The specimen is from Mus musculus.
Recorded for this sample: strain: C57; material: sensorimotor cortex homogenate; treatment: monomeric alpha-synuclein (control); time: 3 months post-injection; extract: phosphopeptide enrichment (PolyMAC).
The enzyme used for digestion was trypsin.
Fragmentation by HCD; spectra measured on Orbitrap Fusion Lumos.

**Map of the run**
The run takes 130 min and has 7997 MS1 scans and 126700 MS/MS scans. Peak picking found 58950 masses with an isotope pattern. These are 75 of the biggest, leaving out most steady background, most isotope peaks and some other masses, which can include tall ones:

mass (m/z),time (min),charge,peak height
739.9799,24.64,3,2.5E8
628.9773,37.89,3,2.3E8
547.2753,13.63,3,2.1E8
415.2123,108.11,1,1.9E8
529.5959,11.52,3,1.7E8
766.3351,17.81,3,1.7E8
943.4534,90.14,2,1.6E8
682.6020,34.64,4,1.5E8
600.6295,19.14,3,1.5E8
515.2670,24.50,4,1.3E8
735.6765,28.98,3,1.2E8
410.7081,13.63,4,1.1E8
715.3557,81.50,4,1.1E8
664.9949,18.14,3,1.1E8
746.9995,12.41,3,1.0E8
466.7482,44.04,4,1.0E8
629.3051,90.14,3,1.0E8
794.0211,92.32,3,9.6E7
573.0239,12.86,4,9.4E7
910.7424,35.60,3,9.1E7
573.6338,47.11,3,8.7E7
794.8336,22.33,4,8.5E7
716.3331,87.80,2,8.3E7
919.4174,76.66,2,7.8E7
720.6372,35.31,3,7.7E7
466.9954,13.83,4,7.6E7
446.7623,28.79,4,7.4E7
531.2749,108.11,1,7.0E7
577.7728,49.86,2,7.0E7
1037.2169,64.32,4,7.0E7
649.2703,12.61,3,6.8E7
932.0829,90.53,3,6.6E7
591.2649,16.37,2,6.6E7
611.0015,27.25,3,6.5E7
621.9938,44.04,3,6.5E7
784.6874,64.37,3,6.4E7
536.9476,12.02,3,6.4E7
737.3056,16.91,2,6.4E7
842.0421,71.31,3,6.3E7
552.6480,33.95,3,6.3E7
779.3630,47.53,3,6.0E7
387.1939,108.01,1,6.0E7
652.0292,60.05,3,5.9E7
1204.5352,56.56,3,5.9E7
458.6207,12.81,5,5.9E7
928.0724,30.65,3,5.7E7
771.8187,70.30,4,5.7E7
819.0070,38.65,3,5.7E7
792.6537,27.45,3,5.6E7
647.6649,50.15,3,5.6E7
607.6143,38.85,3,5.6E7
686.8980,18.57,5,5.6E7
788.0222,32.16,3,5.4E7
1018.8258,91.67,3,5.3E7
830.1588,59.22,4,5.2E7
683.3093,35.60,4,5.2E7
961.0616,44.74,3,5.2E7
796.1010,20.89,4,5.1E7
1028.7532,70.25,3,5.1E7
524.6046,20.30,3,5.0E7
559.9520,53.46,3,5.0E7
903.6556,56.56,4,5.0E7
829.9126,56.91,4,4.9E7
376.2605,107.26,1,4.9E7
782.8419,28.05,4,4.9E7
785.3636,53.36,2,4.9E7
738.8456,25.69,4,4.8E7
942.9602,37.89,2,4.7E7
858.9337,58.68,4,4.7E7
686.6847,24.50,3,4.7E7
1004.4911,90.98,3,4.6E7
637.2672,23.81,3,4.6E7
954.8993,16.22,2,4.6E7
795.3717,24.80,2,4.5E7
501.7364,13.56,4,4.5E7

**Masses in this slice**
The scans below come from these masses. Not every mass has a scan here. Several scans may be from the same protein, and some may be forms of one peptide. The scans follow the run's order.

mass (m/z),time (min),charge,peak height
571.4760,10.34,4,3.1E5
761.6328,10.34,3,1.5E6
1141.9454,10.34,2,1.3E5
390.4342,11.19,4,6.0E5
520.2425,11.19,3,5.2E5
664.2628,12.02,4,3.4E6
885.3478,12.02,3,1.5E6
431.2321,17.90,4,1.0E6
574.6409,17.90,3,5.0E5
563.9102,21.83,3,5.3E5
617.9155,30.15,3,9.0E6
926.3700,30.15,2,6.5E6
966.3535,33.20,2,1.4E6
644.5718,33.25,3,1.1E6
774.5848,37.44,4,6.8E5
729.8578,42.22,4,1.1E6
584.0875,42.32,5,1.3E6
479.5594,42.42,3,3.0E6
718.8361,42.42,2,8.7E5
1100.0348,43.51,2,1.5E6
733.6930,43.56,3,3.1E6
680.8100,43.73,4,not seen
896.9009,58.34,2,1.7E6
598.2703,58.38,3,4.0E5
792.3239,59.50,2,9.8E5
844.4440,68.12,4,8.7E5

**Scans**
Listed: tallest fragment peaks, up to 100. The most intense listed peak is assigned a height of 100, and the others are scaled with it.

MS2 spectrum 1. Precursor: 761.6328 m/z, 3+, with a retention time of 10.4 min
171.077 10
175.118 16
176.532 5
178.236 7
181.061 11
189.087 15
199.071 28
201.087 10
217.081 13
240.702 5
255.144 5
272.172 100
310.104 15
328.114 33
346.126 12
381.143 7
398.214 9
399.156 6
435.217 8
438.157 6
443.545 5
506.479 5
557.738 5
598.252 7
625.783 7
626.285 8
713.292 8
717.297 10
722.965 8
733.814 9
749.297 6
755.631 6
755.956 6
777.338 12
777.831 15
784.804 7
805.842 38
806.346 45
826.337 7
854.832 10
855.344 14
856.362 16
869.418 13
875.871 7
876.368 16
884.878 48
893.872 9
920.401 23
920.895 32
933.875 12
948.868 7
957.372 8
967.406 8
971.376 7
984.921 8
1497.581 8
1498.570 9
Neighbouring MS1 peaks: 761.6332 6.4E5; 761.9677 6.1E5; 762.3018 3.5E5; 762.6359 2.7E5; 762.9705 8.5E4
Best hit: ESEAGTGSSEHEDGEREGS(ph)PR
Confidence in the match: 99%
From: DmX-like protein 2 (Dmxl2, Q8BPN8)
Peak assignments:
175.118,y1
189.087,a2
199.071,b2-H2O
201.087,int. EA
217.081,b2
255.144,y2-NH3
272.172,y2
328.114,b3-H2O
346.126,b3
398.214,y4-H3PO4
399.156,b4-H2O
435.217,y8-H3PO4(2+)
625.783,y11-H3PO4(2+)
626.285,y11-H3PO4(2+) iso1
733.814,y13-H3PO4(2+)
755.631,p-H2O(3+)
755.956,p-NH3(3+)
777.338,y14-H3PO4(2+)
805.842,y15-H3PO4(2+)
806.346,y15-H3PO4(2+) iso1
826.337,y14(2+)
854.832,y15(2+)
856.362,y16-H3PO4(2+)
869.418,y8-H3PO4
884.878,y17-H3PO4(2+)
920.401,y18-H3PO4(2+)
920.895,y18-H3PO4(2+) iso1
933.875,y17(2+)
957.372,b19-H3PO4(2+)
967.406,y8
984.921,y19-H3PO4(2+)

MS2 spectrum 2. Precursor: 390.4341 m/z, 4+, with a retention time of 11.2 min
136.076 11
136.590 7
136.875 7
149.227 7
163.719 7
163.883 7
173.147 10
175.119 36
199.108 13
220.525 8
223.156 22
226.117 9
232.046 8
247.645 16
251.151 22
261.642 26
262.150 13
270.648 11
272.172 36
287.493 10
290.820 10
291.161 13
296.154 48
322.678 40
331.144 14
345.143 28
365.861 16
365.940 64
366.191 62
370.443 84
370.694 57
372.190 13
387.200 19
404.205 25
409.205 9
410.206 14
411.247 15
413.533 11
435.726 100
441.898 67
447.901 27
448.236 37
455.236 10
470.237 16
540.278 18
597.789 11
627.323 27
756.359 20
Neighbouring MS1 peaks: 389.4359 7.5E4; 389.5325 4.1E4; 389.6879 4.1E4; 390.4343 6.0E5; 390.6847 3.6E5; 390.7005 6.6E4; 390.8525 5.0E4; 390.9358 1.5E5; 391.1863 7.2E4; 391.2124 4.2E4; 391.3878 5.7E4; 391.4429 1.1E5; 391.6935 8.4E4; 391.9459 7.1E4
Best hit: HLDRS(ph)PESERPR
Confidence in the match: 99%
From: RNA-binding protein 15 (Rbm15, Q0VBL3)
Peak assignments:
136.590,y2(2+)
175.119,y1
223.156,a2
251.151,b2
261.642,b4(2+)
270.648,y4-NH3(2+)
272.172,y2
290.820,y7(3+)
296.154,b5-H3PO4(2+)
322.678,y5(2+)
345.143,b5(2+)
365.940,p-H3PO4(4+)
366.191,p-H3PO4(4+) iso1
387.200,y6(2+)
409.205,b7-H3PO4(2+)
411.247,y3-NH3
435.726,y7(2+)
470.237,y8-H3PO4(2+)
627.323,y5-NH3
756.359,y6-NH3

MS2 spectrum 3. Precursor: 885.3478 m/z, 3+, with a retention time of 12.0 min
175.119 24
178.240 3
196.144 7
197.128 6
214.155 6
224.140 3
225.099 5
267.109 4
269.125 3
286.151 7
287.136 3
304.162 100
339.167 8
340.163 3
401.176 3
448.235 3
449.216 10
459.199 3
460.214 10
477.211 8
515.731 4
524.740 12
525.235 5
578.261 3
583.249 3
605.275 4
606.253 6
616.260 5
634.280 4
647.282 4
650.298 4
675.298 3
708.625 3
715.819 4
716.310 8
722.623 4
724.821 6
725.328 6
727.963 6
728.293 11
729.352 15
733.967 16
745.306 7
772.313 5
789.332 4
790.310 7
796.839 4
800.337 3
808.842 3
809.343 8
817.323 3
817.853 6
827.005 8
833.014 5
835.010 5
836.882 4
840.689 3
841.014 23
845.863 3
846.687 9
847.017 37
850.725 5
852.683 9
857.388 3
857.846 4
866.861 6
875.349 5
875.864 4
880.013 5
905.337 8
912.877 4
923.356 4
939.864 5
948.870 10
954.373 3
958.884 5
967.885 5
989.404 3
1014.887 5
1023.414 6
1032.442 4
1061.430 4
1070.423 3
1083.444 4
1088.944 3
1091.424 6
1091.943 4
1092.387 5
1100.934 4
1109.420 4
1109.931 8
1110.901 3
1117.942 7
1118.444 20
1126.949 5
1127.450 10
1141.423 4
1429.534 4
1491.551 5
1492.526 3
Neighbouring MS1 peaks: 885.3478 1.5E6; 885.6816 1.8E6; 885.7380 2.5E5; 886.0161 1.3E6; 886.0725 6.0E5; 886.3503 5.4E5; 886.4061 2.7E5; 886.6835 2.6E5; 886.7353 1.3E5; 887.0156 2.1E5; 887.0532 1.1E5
Best hit: QLDHES(ph)DDADREDEERSQDER
Confidence in the match: 90%
From: DmX-like protein 2 (Dmxl2, Q8BPN8)
Peak assignments:
175.119,y1
214.155,a2
224.140,b2-H2O
267.109,int. HE
286.151,y2-H2O
287.136,y2-NH3
304.162,y2
339.167,b3-H2O
401.176,y3-H2O
460.214,y7(2+)
477.211,b4-NH3
515.731,y8-H2O(2+)
524.740,y8(2+)
605.275,b5-H2O
606.253,b5-NH3
616.260,y5-H2O
634.280,y5
715.819,y11-H2O(2+)
716.310,y11-NH3(2+)
724.821,y11(2+)
725.328,y11(2+) iso1
808.842,y13-H2O(2+)
809.343,y13-NH3(2+)
817.853,y13(2+)
852.683,p-H3PO4(3+)
866.861,y14-NH3(2+)
1109.420,b18-H2O(2+)
1109.931,b18-H2O(2+) iso1
1126.949,b19-H3PO4(2+)
1127.450,b19-H3PO4(2+) iso1
1491.551,b12

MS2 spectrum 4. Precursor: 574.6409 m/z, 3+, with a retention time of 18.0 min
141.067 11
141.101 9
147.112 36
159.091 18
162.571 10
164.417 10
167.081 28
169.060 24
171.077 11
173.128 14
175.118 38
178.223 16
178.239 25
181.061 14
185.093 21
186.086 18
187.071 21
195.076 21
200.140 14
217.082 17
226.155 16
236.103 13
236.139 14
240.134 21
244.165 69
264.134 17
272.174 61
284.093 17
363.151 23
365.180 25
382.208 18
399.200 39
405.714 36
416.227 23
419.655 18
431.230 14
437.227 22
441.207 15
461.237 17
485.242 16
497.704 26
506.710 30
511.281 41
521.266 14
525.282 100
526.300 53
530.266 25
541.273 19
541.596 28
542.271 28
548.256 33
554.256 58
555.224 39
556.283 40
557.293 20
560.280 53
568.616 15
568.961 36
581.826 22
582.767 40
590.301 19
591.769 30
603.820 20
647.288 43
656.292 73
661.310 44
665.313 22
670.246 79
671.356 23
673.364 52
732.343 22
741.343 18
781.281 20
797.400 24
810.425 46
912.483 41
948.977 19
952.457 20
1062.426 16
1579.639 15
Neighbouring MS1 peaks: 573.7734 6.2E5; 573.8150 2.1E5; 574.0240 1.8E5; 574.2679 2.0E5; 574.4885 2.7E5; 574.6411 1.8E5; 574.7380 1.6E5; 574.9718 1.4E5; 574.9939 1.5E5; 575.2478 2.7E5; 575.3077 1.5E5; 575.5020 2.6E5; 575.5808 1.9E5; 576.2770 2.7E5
Best hit: RKQEELQHLEQQR
Confidence in the match: 99%
From: Plectin (Plec, Q9QXS1)
Peak assignments:
175.118,y1
405.714,y6(2+)
431.230,y3
461.237,y7-NH3(2+)
525.282,b8(2+)
542.271,y4-H2O
560.280,y4
568.961,p-NH3(3+)
581.826,b9(2+)
671.356,b5
673.364,y5
810.425,y6
912.483,b7

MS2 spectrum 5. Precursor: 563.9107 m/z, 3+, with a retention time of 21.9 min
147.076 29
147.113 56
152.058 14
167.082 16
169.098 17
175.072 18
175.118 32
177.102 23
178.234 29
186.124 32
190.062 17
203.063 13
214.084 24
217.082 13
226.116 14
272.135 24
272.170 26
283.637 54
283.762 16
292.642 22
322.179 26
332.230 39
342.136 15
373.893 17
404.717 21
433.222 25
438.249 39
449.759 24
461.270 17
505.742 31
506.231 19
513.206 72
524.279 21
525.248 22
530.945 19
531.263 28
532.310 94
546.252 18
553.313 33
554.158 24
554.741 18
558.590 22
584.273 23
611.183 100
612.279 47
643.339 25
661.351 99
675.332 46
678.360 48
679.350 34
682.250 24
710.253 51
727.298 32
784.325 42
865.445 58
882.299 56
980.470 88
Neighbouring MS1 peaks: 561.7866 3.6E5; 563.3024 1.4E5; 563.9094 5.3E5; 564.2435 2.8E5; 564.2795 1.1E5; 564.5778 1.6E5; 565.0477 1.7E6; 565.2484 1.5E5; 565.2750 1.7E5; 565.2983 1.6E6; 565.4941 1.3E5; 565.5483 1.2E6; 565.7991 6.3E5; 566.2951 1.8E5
Best hit: RDS(ph)DGVDGFEAEGKK
Confidence in the match: 99%
From: Zinc finger RNA-binding protein (Zfr, O88532)
Peak assignments:
147.113,y1
186.124,int. GK
272.135,b2
322.179,y6-H2O(2+)
332.230,y3
404.717,y7(2+)
433.222,y8(2+)
461.270,y4
513.206,b5-H3PO4
531.263,y10-H2O(2+)
532.310,y5
554.158,b4
611.183,b5
612.279,b6-H3PO4
643.339,y6-H2O
661.351,y6
710.253,b6
727.298,b7-H3PO4
784.325,b8-H3PO4
865.445,y8
882.299,b8
980.470,y9

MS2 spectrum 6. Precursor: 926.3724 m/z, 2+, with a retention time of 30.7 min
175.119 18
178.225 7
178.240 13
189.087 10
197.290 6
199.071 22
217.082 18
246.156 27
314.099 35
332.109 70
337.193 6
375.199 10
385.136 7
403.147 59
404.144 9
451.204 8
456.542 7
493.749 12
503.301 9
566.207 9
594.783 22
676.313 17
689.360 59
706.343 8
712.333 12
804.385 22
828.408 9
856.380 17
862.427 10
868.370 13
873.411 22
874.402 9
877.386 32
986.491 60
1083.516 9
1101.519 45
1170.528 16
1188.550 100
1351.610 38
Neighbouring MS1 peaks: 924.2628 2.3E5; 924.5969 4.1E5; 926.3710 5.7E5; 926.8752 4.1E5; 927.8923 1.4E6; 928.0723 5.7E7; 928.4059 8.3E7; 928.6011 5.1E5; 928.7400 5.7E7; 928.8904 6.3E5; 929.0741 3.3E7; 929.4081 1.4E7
Best hit: DTDAYSDLS(ph)DGEKEAR
Confidence in the match: 99%
From: Protein FAM131B (Fam131b, Q3TY60)
Peak assignments:
175.119,y1
189.087,a2
199.071,b2-H2O
217.082,b2
246.156,y2
314.099,b3-H2O
332.109,b3
375.199,y3
385.136,b4-H2O
403.147,b4
493.749,y9-H3PO4(2+)
566.207,b5
594.783,y11-H3PO4(2+)
676.313,y12-H3PO4(2+)
689.360,y6
804.385,y7
873.411,y8-H3PO4
877.386,p-H3PO4(2+)
986.491,y9-H3PO4
1101.519,y10-H3PO4
1188.550,y11-H3PO4
1351.610,y12-H3PO4

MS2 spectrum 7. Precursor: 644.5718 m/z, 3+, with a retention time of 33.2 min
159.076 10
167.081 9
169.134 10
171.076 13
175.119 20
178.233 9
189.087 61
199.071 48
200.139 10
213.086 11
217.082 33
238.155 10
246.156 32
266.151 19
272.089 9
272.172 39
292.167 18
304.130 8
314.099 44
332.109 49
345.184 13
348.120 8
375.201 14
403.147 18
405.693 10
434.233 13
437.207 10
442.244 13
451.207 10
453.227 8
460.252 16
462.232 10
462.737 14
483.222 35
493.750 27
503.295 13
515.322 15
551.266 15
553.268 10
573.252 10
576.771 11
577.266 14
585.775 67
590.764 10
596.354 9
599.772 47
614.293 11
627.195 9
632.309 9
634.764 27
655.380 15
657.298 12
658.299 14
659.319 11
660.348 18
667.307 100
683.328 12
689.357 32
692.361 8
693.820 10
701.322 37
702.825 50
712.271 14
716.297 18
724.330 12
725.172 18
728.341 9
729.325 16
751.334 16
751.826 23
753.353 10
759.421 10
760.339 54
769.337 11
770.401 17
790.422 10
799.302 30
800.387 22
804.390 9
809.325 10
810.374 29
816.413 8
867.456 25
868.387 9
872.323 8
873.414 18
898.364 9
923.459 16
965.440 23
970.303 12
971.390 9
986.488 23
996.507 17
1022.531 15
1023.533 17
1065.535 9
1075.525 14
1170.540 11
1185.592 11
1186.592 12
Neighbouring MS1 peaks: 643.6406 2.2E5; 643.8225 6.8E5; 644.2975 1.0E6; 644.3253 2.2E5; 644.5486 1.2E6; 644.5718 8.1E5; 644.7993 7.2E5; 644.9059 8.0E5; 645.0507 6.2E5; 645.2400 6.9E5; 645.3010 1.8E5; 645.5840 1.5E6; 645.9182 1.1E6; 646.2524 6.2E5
Compared with scan 6, this peptide measures about 79.96 Da heavier. The peaks in common include scan 6's b2, b3, b4, y1, y2, y3, y6 and y7.
Best hit: DTDAYS(ph)DLS(ph)DGEKEAR
Confidence in the match: 95%
From: Protein FAM131B (Fam131b, Q3TY60)
Peak assignments:
175.119,y1
189.087,a2
199.071,b2-H2O
217.082,b2
246.156,y2
314.099,b3-H2O
332.109,b3
345.184,y6(2+)
375.201,y3
403.147,b4
437.207,y8-H3PO4(2+)
493.750,y9-H3PO4(2+)
503.295,y4
551.266,y10-H3PO4(2+)
634.764,y11-H3PO4(2+)
689.357,y6
716.297,y12-H3PO4(2+)
804.390,y7
809.325,y14-H3PO4(2+)
873.414,y8-H3PO4
971.390,y8
986.488,y9-H3PO4

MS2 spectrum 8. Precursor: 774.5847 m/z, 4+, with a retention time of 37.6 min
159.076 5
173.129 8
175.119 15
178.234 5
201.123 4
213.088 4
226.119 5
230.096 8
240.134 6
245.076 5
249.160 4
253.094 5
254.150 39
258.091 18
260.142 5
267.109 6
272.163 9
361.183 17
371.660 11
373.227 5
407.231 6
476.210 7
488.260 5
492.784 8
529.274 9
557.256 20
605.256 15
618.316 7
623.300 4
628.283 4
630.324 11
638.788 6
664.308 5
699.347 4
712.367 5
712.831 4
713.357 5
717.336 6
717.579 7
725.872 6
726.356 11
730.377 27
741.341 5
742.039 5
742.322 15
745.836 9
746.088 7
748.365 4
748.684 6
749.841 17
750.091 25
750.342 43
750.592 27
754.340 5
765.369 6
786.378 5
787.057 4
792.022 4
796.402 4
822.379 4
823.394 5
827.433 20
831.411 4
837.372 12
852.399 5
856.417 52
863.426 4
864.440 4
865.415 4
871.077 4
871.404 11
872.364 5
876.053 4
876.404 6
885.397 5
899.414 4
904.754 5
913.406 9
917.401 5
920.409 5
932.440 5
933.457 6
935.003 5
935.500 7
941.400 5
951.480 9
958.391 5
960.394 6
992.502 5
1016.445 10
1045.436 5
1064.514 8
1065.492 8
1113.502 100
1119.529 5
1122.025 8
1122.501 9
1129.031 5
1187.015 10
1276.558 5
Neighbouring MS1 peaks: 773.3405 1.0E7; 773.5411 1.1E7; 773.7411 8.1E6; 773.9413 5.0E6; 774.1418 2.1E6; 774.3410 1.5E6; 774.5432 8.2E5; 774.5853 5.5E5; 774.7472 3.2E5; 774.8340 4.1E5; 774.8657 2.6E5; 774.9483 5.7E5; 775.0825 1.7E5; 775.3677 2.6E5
Best hit: MKLDHELS(ph)LDRESEAGTGSSEHEDGER selected as M+1
Confidence in the match: 35%
Not ruled out: MKLDHELSLDRES(ph)EAGTGSSEHEDGER selected as M+1 - 30%; MKLDHELSLDRESEAGT(ph)GSSEHEDGER selected as M+1 - 15%; MKLDHELSLDRESEAGTGS(ph)SEHEDGER selected as M+1 - 10%
Localization is not certain.
From: DmX-like protein 2 (Dmxl2, Q8BPN8)
Peak assignments for the first candidate:
175.119,y1
230.096,y4-NH3(2+)
260.142,b2
361.183,y3
371.660,y6(2+)
373.227,b3
476.210,y4
488.260,b4
605.256,y5
742.322,y6
749.841,p-H3PO4(4+)
750.091,p-H3PO4(4+) iso1
750.342,p-H3PO4(4+) iso2
750.592,p-H3PO4(4+) iso3
958.391,y8
1016.445,b8-H2O
1045.436,y9

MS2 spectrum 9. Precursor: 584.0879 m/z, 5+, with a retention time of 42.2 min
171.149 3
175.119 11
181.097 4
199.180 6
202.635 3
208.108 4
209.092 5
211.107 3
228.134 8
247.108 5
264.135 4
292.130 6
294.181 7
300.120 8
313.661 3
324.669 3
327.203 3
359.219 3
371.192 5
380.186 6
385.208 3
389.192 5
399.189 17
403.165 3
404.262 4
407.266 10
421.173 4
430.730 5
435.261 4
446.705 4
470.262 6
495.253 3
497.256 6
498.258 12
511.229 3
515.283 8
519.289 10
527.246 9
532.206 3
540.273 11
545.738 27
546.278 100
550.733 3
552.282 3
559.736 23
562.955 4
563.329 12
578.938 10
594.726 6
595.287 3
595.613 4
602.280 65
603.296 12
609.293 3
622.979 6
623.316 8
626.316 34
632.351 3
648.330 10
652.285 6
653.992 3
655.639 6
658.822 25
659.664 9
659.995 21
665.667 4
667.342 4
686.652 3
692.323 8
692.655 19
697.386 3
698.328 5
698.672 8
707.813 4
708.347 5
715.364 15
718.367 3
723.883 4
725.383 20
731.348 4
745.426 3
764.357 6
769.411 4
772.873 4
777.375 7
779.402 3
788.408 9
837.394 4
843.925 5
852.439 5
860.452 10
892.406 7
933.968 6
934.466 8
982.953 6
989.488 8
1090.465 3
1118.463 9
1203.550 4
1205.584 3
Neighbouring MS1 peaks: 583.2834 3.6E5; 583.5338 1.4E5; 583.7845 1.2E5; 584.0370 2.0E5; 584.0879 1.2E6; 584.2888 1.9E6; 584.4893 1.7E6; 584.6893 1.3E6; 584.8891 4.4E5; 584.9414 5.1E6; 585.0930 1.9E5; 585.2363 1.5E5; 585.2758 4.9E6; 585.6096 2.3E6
Best hit: VPSDVQVVQYQELKPDHSHS(ph)PYKR
Confidence in the match: 98%
From: Multiple C2 and transmembrane domain-containing protein 1 (Mctp1, E9PV86)
Peak assignments:
175.119,y1
300.120,int. PSD
327.203,int. VQV
371.192,a4
385.208,y6-H3PO4(2+)
399.189,b4
403.165,int. YQE-H2O
421.173,int. YQE
470.262,a5
497.256,y8-H3PO4(2+)
498.258,b5
527.246,int. PSDVQ
563.329,y4
603.296,y10-H3PO4(2+)
609.293,b6-NH3
626.316,b6
632.351,y5-H3PO4
652.285,y10(2+)
655.639,y15(3+)
667.342,y11-H3PO4(2+)
697.386,a7
698.328,y16(3+)
707.813,y11-NH3(2+)
723.883,y12-H3PO4(2+)
725.383,b7
731.348,y17(3+)
769.411,y6-H3PO4
772.873,y12(2+)
788.408,y13-H3PO4(2+)
837.394,y13(2+)
852.439,y14-H3PO4(2+)
933.968,y15-H3PO4(2+)
934.466,y15-H3PO4(2+) iso1
982.953,y15(2+)
1205.584,y10-H3PO4

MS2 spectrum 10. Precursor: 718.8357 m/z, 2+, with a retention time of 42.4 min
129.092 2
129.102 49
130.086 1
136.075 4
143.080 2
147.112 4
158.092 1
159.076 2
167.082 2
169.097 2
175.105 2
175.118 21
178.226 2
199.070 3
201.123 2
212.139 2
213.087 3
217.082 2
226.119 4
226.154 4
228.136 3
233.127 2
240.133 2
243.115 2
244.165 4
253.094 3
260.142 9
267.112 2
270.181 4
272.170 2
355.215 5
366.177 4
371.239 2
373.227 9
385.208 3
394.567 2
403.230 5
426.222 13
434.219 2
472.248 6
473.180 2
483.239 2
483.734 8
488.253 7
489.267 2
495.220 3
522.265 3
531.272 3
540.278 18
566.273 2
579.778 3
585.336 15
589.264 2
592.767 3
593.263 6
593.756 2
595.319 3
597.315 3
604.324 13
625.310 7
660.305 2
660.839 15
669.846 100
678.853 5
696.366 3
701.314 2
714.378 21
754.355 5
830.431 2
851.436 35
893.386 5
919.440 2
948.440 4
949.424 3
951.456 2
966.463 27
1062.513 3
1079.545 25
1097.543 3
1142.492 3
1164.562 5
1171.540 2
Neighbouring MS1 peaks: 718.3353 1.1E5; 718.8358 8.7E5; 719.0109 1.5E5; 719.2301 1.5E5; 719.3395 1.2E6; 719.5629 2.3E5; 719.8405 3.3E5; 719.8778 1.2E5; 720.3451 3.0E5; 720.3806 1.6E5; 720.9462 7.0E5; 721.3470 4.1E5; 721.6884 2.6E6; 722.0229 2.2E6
Best hit: MKLDHELS(ph)LDR
Confidence in the match: 99%
From: DmX-like protein 2 (Dmxl2, Q8BPN8)
Peak assignments:
158.092,y1-NH3
175.118,y1
243.115,b2-NH3
253.094,int. DH
260.142,b2
355.215,b3-H2O
366.177,int. LDH
373.227,b3
403.230,y3
426.222,y7-H3PO4(2+)
434.219,b7(2+)
472.248,y4-H3PO4
483.734,y8-H3PO4(2+)
488.253,b4
495.220,int. LDHE
540.278,y9-H3PO4(2+)
585.336,y5-H3PO4
589.264,y9(2+)
597.315,a5
604.324,y10-H3PO4(2+)
625.310,b5
669.846,p-H3PO4(2+)
714.378,y6-H3PO4
754.355,b6
851.436,y7-H3PO4
949.424,y7
966.463,y8-H3PO4
1079.545,y9-H3PO4
1164.562,b10-H3PO4

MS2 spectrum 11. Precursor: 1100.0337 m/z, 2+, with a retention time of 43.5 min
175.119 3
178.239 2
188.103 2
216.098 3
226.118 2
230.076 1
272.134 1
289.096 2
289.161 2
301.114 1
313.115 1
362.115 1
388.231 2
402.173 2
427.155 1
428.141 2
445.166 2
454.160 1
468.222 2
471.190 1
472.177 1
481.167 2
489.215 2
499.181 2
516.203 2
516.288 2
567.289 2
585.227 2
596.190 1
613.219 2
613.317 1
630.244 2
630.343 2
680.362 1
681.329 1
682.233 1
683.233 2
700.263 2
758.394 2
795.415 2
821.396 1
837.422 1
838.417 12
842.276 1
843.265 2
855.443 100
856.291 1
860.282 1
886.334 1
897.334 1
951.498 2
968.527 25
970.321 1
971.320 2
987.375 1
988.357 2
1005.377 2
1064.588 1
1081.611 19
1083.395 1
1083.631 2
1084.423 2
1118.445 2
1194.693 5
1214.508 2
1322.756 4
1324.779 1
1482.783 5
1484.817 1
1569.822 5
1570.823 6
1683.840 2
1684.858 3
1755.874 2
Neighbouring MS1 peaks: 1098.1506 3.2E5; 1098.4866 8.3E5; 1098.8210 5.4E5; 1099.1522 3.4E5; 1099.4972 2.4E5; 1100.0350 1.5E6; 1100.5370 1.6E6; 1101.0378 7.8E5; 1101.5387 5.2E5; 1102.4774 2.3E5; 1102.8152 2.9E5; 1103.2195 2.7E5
Best hit: NTNDANSC(cam)QIIIPQNQVNR
Confidence in the match: 99%
From: Rab GDP dissociation inhibitor alpha (Gdi1, P50396) (or a close relative)
Peak assignments:
175.119,y1
188.103,a2
216.098,b2
226.118,int. PQ
230.076,int. ND
272.134,y2-NH3
289.096,int. C(cam)Q
289.161,y2
301.114,int. NDA
313.115,b3-NH3
362.115,int. NSC(cam)
388.231,y3
427.155,b4-H2O
428.141,b4-NH3
445.166,b4
468.222,int. PQNQ
489.215,int. SC(cam)QI
499.181,b5-NH3
516.203,b5
516.288,y4
567.289,int. PQNQV
613.219,b6-NH3
630.244,b6
681.329,int. PQNQVN
700.263,b7-NH3
758.394,y6
838.417,y7-NH3
855.443,y7
860.282,b8-NH3
951.498,y8-NH3
968.527,y8
988.357,b9-NH3
1005.377,b9
1064.588,y9-NH3
1081.611,y9
1118.445,b10
1194.693,y10
1214.508,b11-NH3
1322.756,y11
1482.783,y12
1569.822,y13
1570.823,y13 iso1
1683.840,y14

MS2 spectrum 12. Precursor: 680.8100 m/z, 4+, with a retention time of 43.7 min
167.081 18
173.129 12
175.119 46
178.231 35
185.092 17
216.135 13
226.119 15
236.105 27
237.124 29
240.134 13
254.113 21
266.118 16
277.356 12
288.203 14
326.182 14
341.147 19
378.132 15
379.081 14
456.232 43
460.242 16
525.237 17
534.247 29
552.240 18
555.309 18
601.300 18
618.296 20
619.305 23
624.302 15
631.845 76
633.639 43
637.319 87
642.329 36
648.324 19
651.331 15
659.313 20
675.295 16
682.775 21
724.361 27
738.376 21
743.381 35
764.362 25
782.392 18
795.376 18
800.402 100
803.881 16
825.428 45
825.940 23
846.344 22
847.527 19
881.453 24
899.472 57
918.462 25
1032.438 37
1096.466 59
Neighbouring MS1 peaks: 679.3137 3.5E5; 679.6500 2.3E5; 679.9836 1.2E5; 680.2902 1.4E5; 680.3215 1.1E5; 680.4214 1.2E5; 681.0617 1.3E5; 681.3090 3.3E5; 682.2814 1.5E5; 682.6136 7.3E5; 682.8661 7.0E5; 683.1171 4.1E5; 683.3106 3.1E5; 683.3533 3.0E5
Best hit: S(ph)RS(ph)PLDKDAYAPSSSVVGTSVGSHR
Confidence in the match: 35%
Not ruled out: SRS(ph)PLDKDAY(ph)APSSSVVGTSVGSHR - 20%; S(ph)RSPLDKDAY(ph)APSSSVVGTSVGSHR - 10%; something unlisted - 35%
Localization is not certain.
From: RNA-binding protein 15 (Rbm15, Q0VBL3), if the peptide is right
Peak assignments for the first candidate:
175.119,y1
456.232,y4
534.247,int. RS(ph)PL
555.309,y5
642.329,y6
682.775,b11(2+)
743.381,y7
782.392,y8-H2O
800.402,y8
881.453,y9-H2O
899.472,y9

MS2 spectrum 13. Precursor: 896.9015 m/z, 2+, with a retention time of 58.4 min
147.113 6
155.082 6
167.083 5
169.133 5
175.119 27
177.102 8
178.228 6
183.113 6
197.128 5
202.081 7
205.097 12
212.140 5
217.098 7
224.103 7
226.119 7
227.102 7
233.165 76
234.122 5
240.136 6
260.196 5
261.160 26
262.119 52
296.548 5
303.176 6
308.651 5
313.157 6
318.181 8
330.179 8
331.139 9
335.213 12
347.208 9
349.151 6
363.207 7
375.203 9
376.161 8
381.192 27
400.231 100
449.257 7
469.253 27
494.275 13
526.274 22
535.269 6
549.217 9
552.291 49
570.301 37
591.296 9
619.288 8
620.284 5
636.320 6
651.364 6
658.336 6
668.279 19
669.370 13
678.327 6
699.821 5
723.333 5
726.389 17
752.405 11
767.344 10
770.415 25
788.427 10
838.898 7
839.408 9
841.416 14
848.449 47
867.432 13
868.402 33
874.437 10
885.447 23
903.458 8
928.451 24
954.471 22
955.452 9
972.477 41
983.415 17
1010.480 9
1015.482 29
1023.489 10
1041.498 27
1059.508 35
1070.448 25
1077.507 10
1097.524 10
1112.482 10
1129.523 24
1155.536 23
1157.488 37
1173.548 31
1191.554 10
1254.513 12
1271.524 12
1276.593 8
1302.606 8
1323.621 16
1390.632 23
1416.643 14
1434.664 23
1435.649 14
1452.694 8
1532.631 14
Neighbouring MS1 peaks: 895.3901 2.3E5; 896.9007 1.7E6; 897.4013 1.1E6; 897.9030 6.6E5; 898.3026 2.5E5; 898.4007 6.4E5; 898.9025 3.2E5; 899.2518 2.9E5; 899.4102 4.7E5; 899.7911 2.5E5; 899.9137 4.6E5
Best hit: LFGGFNSSDTVTS(ph)PQR
Confidence in the match: 99%
From: Proto-oncogene tyrosine-protein kinase Src (Src, P05480)
Peak assignments:
175.119,y1
177.102,int. FG-CO
202.081,int. NS
205.097,int. FG
226.119,int. PQ
233.165,a2
234.122,int. FN-CO
261.160,b2
262.119,int. FN
303.176,y2
318.181,b3
331.139,int. FNS-H2O
347.208,a4
349.151,int. FNS
375.203,b4
376.161,int. GGFN
400.231,y3
469.253,y4-H3PO4
549.217,y4-H2O
570.301,y5-H3PO4
619.288,b6-NH3
636.320,b6
668.279,y5
669.370,y6-H3PO4
723.333,b7
767.344,y6
770.415,y7-H3PO4
868.402,y7
885.447,y8-H3PO4
972.477,y9-H3PO4
983.415,y8
1059.508,y10-H3PO4
1070.448,y9
1157.488,y10
1173.548,y11-H3PO4
1254.513,y11-NH3
1271.524,y11
1434.664,y14-H3PO4
1532.631,y14

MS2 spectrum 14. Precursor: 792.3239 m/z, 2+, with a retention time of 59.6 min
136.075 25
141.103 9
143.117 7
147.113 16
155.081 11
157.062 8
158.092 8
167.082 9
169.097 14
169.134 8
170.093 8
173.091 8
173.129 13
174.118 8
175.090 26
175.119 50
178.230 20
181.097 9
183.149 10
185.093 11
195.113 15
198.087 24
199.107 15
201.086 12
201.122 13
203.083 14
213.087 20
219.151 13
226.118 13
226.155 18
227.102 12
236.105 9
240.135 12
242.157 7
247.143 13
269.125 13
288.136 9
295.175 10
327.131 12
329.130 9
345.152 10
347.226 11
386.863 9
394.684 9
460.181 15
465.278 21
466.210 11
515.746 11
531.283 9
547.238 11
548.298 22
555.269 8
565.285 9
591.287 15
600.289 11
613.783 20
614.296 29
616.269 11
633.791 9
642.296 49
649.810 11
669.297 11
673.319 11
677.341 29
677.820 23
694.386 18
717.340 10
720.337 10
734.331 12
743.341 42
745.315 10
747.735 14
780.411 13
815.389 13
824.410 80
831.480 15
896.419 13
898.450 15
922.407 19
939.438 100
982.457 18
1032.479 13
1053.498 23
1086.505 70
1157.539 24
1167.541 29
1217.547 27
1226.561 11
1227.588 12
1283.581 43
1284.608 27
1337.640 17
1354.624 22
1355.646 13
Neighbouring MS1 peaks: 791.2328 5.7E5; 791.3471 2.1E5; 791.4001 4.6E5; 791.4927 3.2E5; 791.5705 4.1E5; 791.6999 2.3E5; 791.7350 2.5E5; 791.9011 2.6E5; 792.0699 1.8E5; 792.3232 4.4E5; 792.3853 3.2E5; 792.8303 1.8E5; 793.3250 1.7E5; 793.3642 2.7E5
Best hit: MAGS(ph)AFDFENMKR
Confidence in the match: 99%
From: Rab GDP dissociation inhibitor alpha (Gdi1, P50396)
Peak assignments:
158.092,y1-NH3
175.090,a2
175.119,y1
203.083,b2
329.130,b4-H3PO4
547.238,b6-H3PO4
548.298,y4
613.783,y10-H3PO4(2+)
642.296,y11-H3PO4(2+)
677.341,y5
677.820,y12-H3PO4(2+)
743.341,p-H3PO4(2+)
824.410,y6
922.407,y7-NH3
939.438,y7
1086.505,y8
1157.539,y9
1226.561,y10-H3PO4
1283.581,y11-H3PO4
1354.624,y12-H3PO4

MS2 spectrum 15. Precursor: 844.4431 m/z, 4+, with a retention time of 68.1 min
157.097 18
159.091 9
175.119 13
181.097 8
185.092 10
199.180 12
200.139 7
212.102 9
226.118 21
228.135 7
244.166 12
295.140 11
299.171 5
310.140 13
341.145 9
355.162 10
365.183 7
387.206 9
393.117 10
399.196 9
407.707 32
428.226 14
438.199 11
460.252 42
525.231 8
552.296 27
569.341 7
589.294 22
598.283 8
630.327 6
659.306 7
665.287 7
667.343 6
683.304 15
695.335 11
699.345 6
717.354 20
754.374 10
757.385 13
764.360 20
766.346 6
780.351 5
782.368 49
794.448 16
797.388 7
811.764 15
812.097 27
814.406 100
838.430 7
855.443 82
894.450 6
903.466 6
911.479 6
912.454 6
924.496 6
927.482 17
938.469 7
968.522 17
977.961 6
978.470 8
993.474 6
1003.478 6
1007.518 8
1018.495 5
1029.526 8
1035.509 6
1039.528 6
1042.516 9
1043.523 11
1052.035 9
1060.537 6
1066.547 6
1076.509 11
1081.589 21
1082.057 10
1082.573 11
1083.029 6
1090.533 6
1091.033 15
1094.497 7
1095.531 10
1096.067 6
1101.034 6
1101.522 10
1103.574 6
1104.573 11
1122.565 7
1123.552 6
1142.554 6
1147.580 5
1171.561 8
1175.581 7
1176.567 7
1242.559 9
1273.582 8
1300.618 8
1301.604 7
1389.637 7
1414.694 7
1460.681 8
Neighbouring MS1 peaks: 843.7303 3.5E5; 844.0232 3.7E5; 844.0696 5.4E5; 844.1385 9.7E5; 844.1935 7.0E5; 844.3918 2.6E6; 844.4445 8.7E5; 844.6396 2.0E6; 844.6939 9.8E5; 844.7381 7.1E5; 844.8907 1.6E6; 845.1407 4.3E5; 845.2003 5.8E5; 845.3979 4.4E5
Best hit: IIC(cam)ILSHPIKNTN(deam)DANSC(cam)QIIIPQNQVNR
Confidence in the match: 30%
Not ruled out: IIC(cam)ILSHPIKN(deam)TNDANSC(cam)QIIIPQNQVNR - 25%; IIC(cam)ILSHPIKNTNDAN(deam)SC(cam)QIIIPQNQVNR - 25%; IIC(cam)ILSHPIKNTNDANSC(cam)QIIIPQNQVNR selected as M+1 - 5%; something unlisted - 15%
From: Rab GDP dissociation inhibitor alpha (Gdi1, P50396)
Peak assignments for the first candidate:
175.119,y1
199.180,a2
387.206,b3
428.226,y7(2+)
630.327,y5
814.406,y21(3+)
838.430,y7-NH3
855.443,y7
894.450,b16-H2O(2+)
903.466,b16(2+)
938.469,b17-NH3(2+)
968.522,y8
1018.495,b18-NH3(2+)
1029.526,b27(3+)
1043.523,y18(2+)
1091.033,b19(2+)
1147.580,b20(2+)

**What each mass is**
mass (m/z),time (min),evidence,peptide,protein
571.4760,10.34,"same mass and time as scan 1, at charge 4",ESEAGTGSSEHEDGEREGS(ph)PR,Dmxl2
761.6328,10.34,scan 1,ESEAGTGSSEHEDGEREGS(ph)PR,Dmxl2
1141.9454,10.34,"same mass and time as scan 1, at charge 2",ESEAGTGSSEHEDGEREGS(ph)PR,Dmxl2
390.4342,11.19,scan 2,HLDRS(ph)PESERPR,Rbm15
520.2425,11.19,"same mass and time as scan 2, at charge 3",HLDRS(ph)PESERPR,Rbm15
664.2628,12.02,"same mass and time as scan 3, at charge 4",QLDHES(ph)DDADREDEERSQDER,Dmxl2
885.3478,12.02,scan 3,QLDHES(ph)DDADREDEERSQDER,Dmxl2
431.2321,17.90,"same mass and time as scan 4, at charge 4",RKQEELQHLEQQR,Plec
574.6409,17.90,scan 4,RKQEELQHLEQQR,Plec
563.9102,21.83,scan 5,RDS(ph)DGVDGFEAEGKK,Zfr
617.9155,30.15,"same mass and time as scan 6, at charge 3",DTDAYSDLS(ph)DGEKEAR,Fam131b
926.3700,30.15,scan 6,DTDAYSDLS(ph)DGEKEAR,Fam131b
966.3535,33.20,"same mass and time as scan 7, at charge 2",DTDAYS(ph)DLS(ph)DGEKEAR,Fam131b
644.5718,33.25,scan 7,DTDAYS(ph)DLS(ph)DGEKEAR,Fam131b
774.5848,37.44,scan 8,MKLDHELS(ph)LDRESEAGTGSSEHEDGER selected as M+1 (site uncertain),Dmxl2
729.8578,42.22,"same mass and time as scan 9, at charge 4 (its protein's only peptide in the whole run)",VPSDVQVVQYQELKPDHSHS(ph)PYKR,Mctp1 (rests on one peptide)
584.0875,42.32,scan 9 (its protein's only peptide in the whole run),VPSDVQVVQYQELKPDHSHS(ph)PYKR,Mctp1 (rests on one peptide)
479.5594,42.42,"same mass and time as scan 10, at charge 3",MKLDHELS(ph)LDR,Dmxl2
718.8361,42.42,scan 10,MKLDHELS(ph)LDR,Dmxl2
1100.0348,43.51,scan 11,NTNDANSC(cam)QIIIPQNQVNR,Gdi1 (or a close relative)
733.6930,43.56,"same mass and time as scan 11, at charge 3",NTNDANSC(cam)QIIIPQNQVNR,Gdi1 (or a close relative)
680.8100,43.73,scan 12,S(ph)RS(ph)PLDKDAYAPSSSVVGTSVGSHR (only a guess),"Rbm15, if the peptide is right"
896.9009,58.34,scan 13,LFGGFNSSDTVTS(ph)PQR,Src
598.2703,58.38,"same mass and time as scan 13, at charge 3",LFGGFNSSDTVTS(ph)PQR,Src
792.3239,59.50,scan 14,MAGS(ph)AFDFENMKR,Gdi1
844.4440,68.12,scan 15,IIC(cam)ILSHPIKNTN(deam)DANSC(cam)QIIIPQNQVNR (modification uncertain),Gdi1

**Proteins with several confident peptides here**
- Scans 1, 3, 8 and 10: 4 peptides of DmX-like protein 2 (Dmxl2, Q8BPN8). These scans cover residues 418-438 and 444-475 of its 3032 residues.
- Scans 11, 14 and 15: 3 peptides of Rab GDP dissociation inhibitor alpha (Gdi1, P50396). These scans cover residues 300-328 and 424-436 of its 447 residues. 1 of the peptides could also come from a close relative.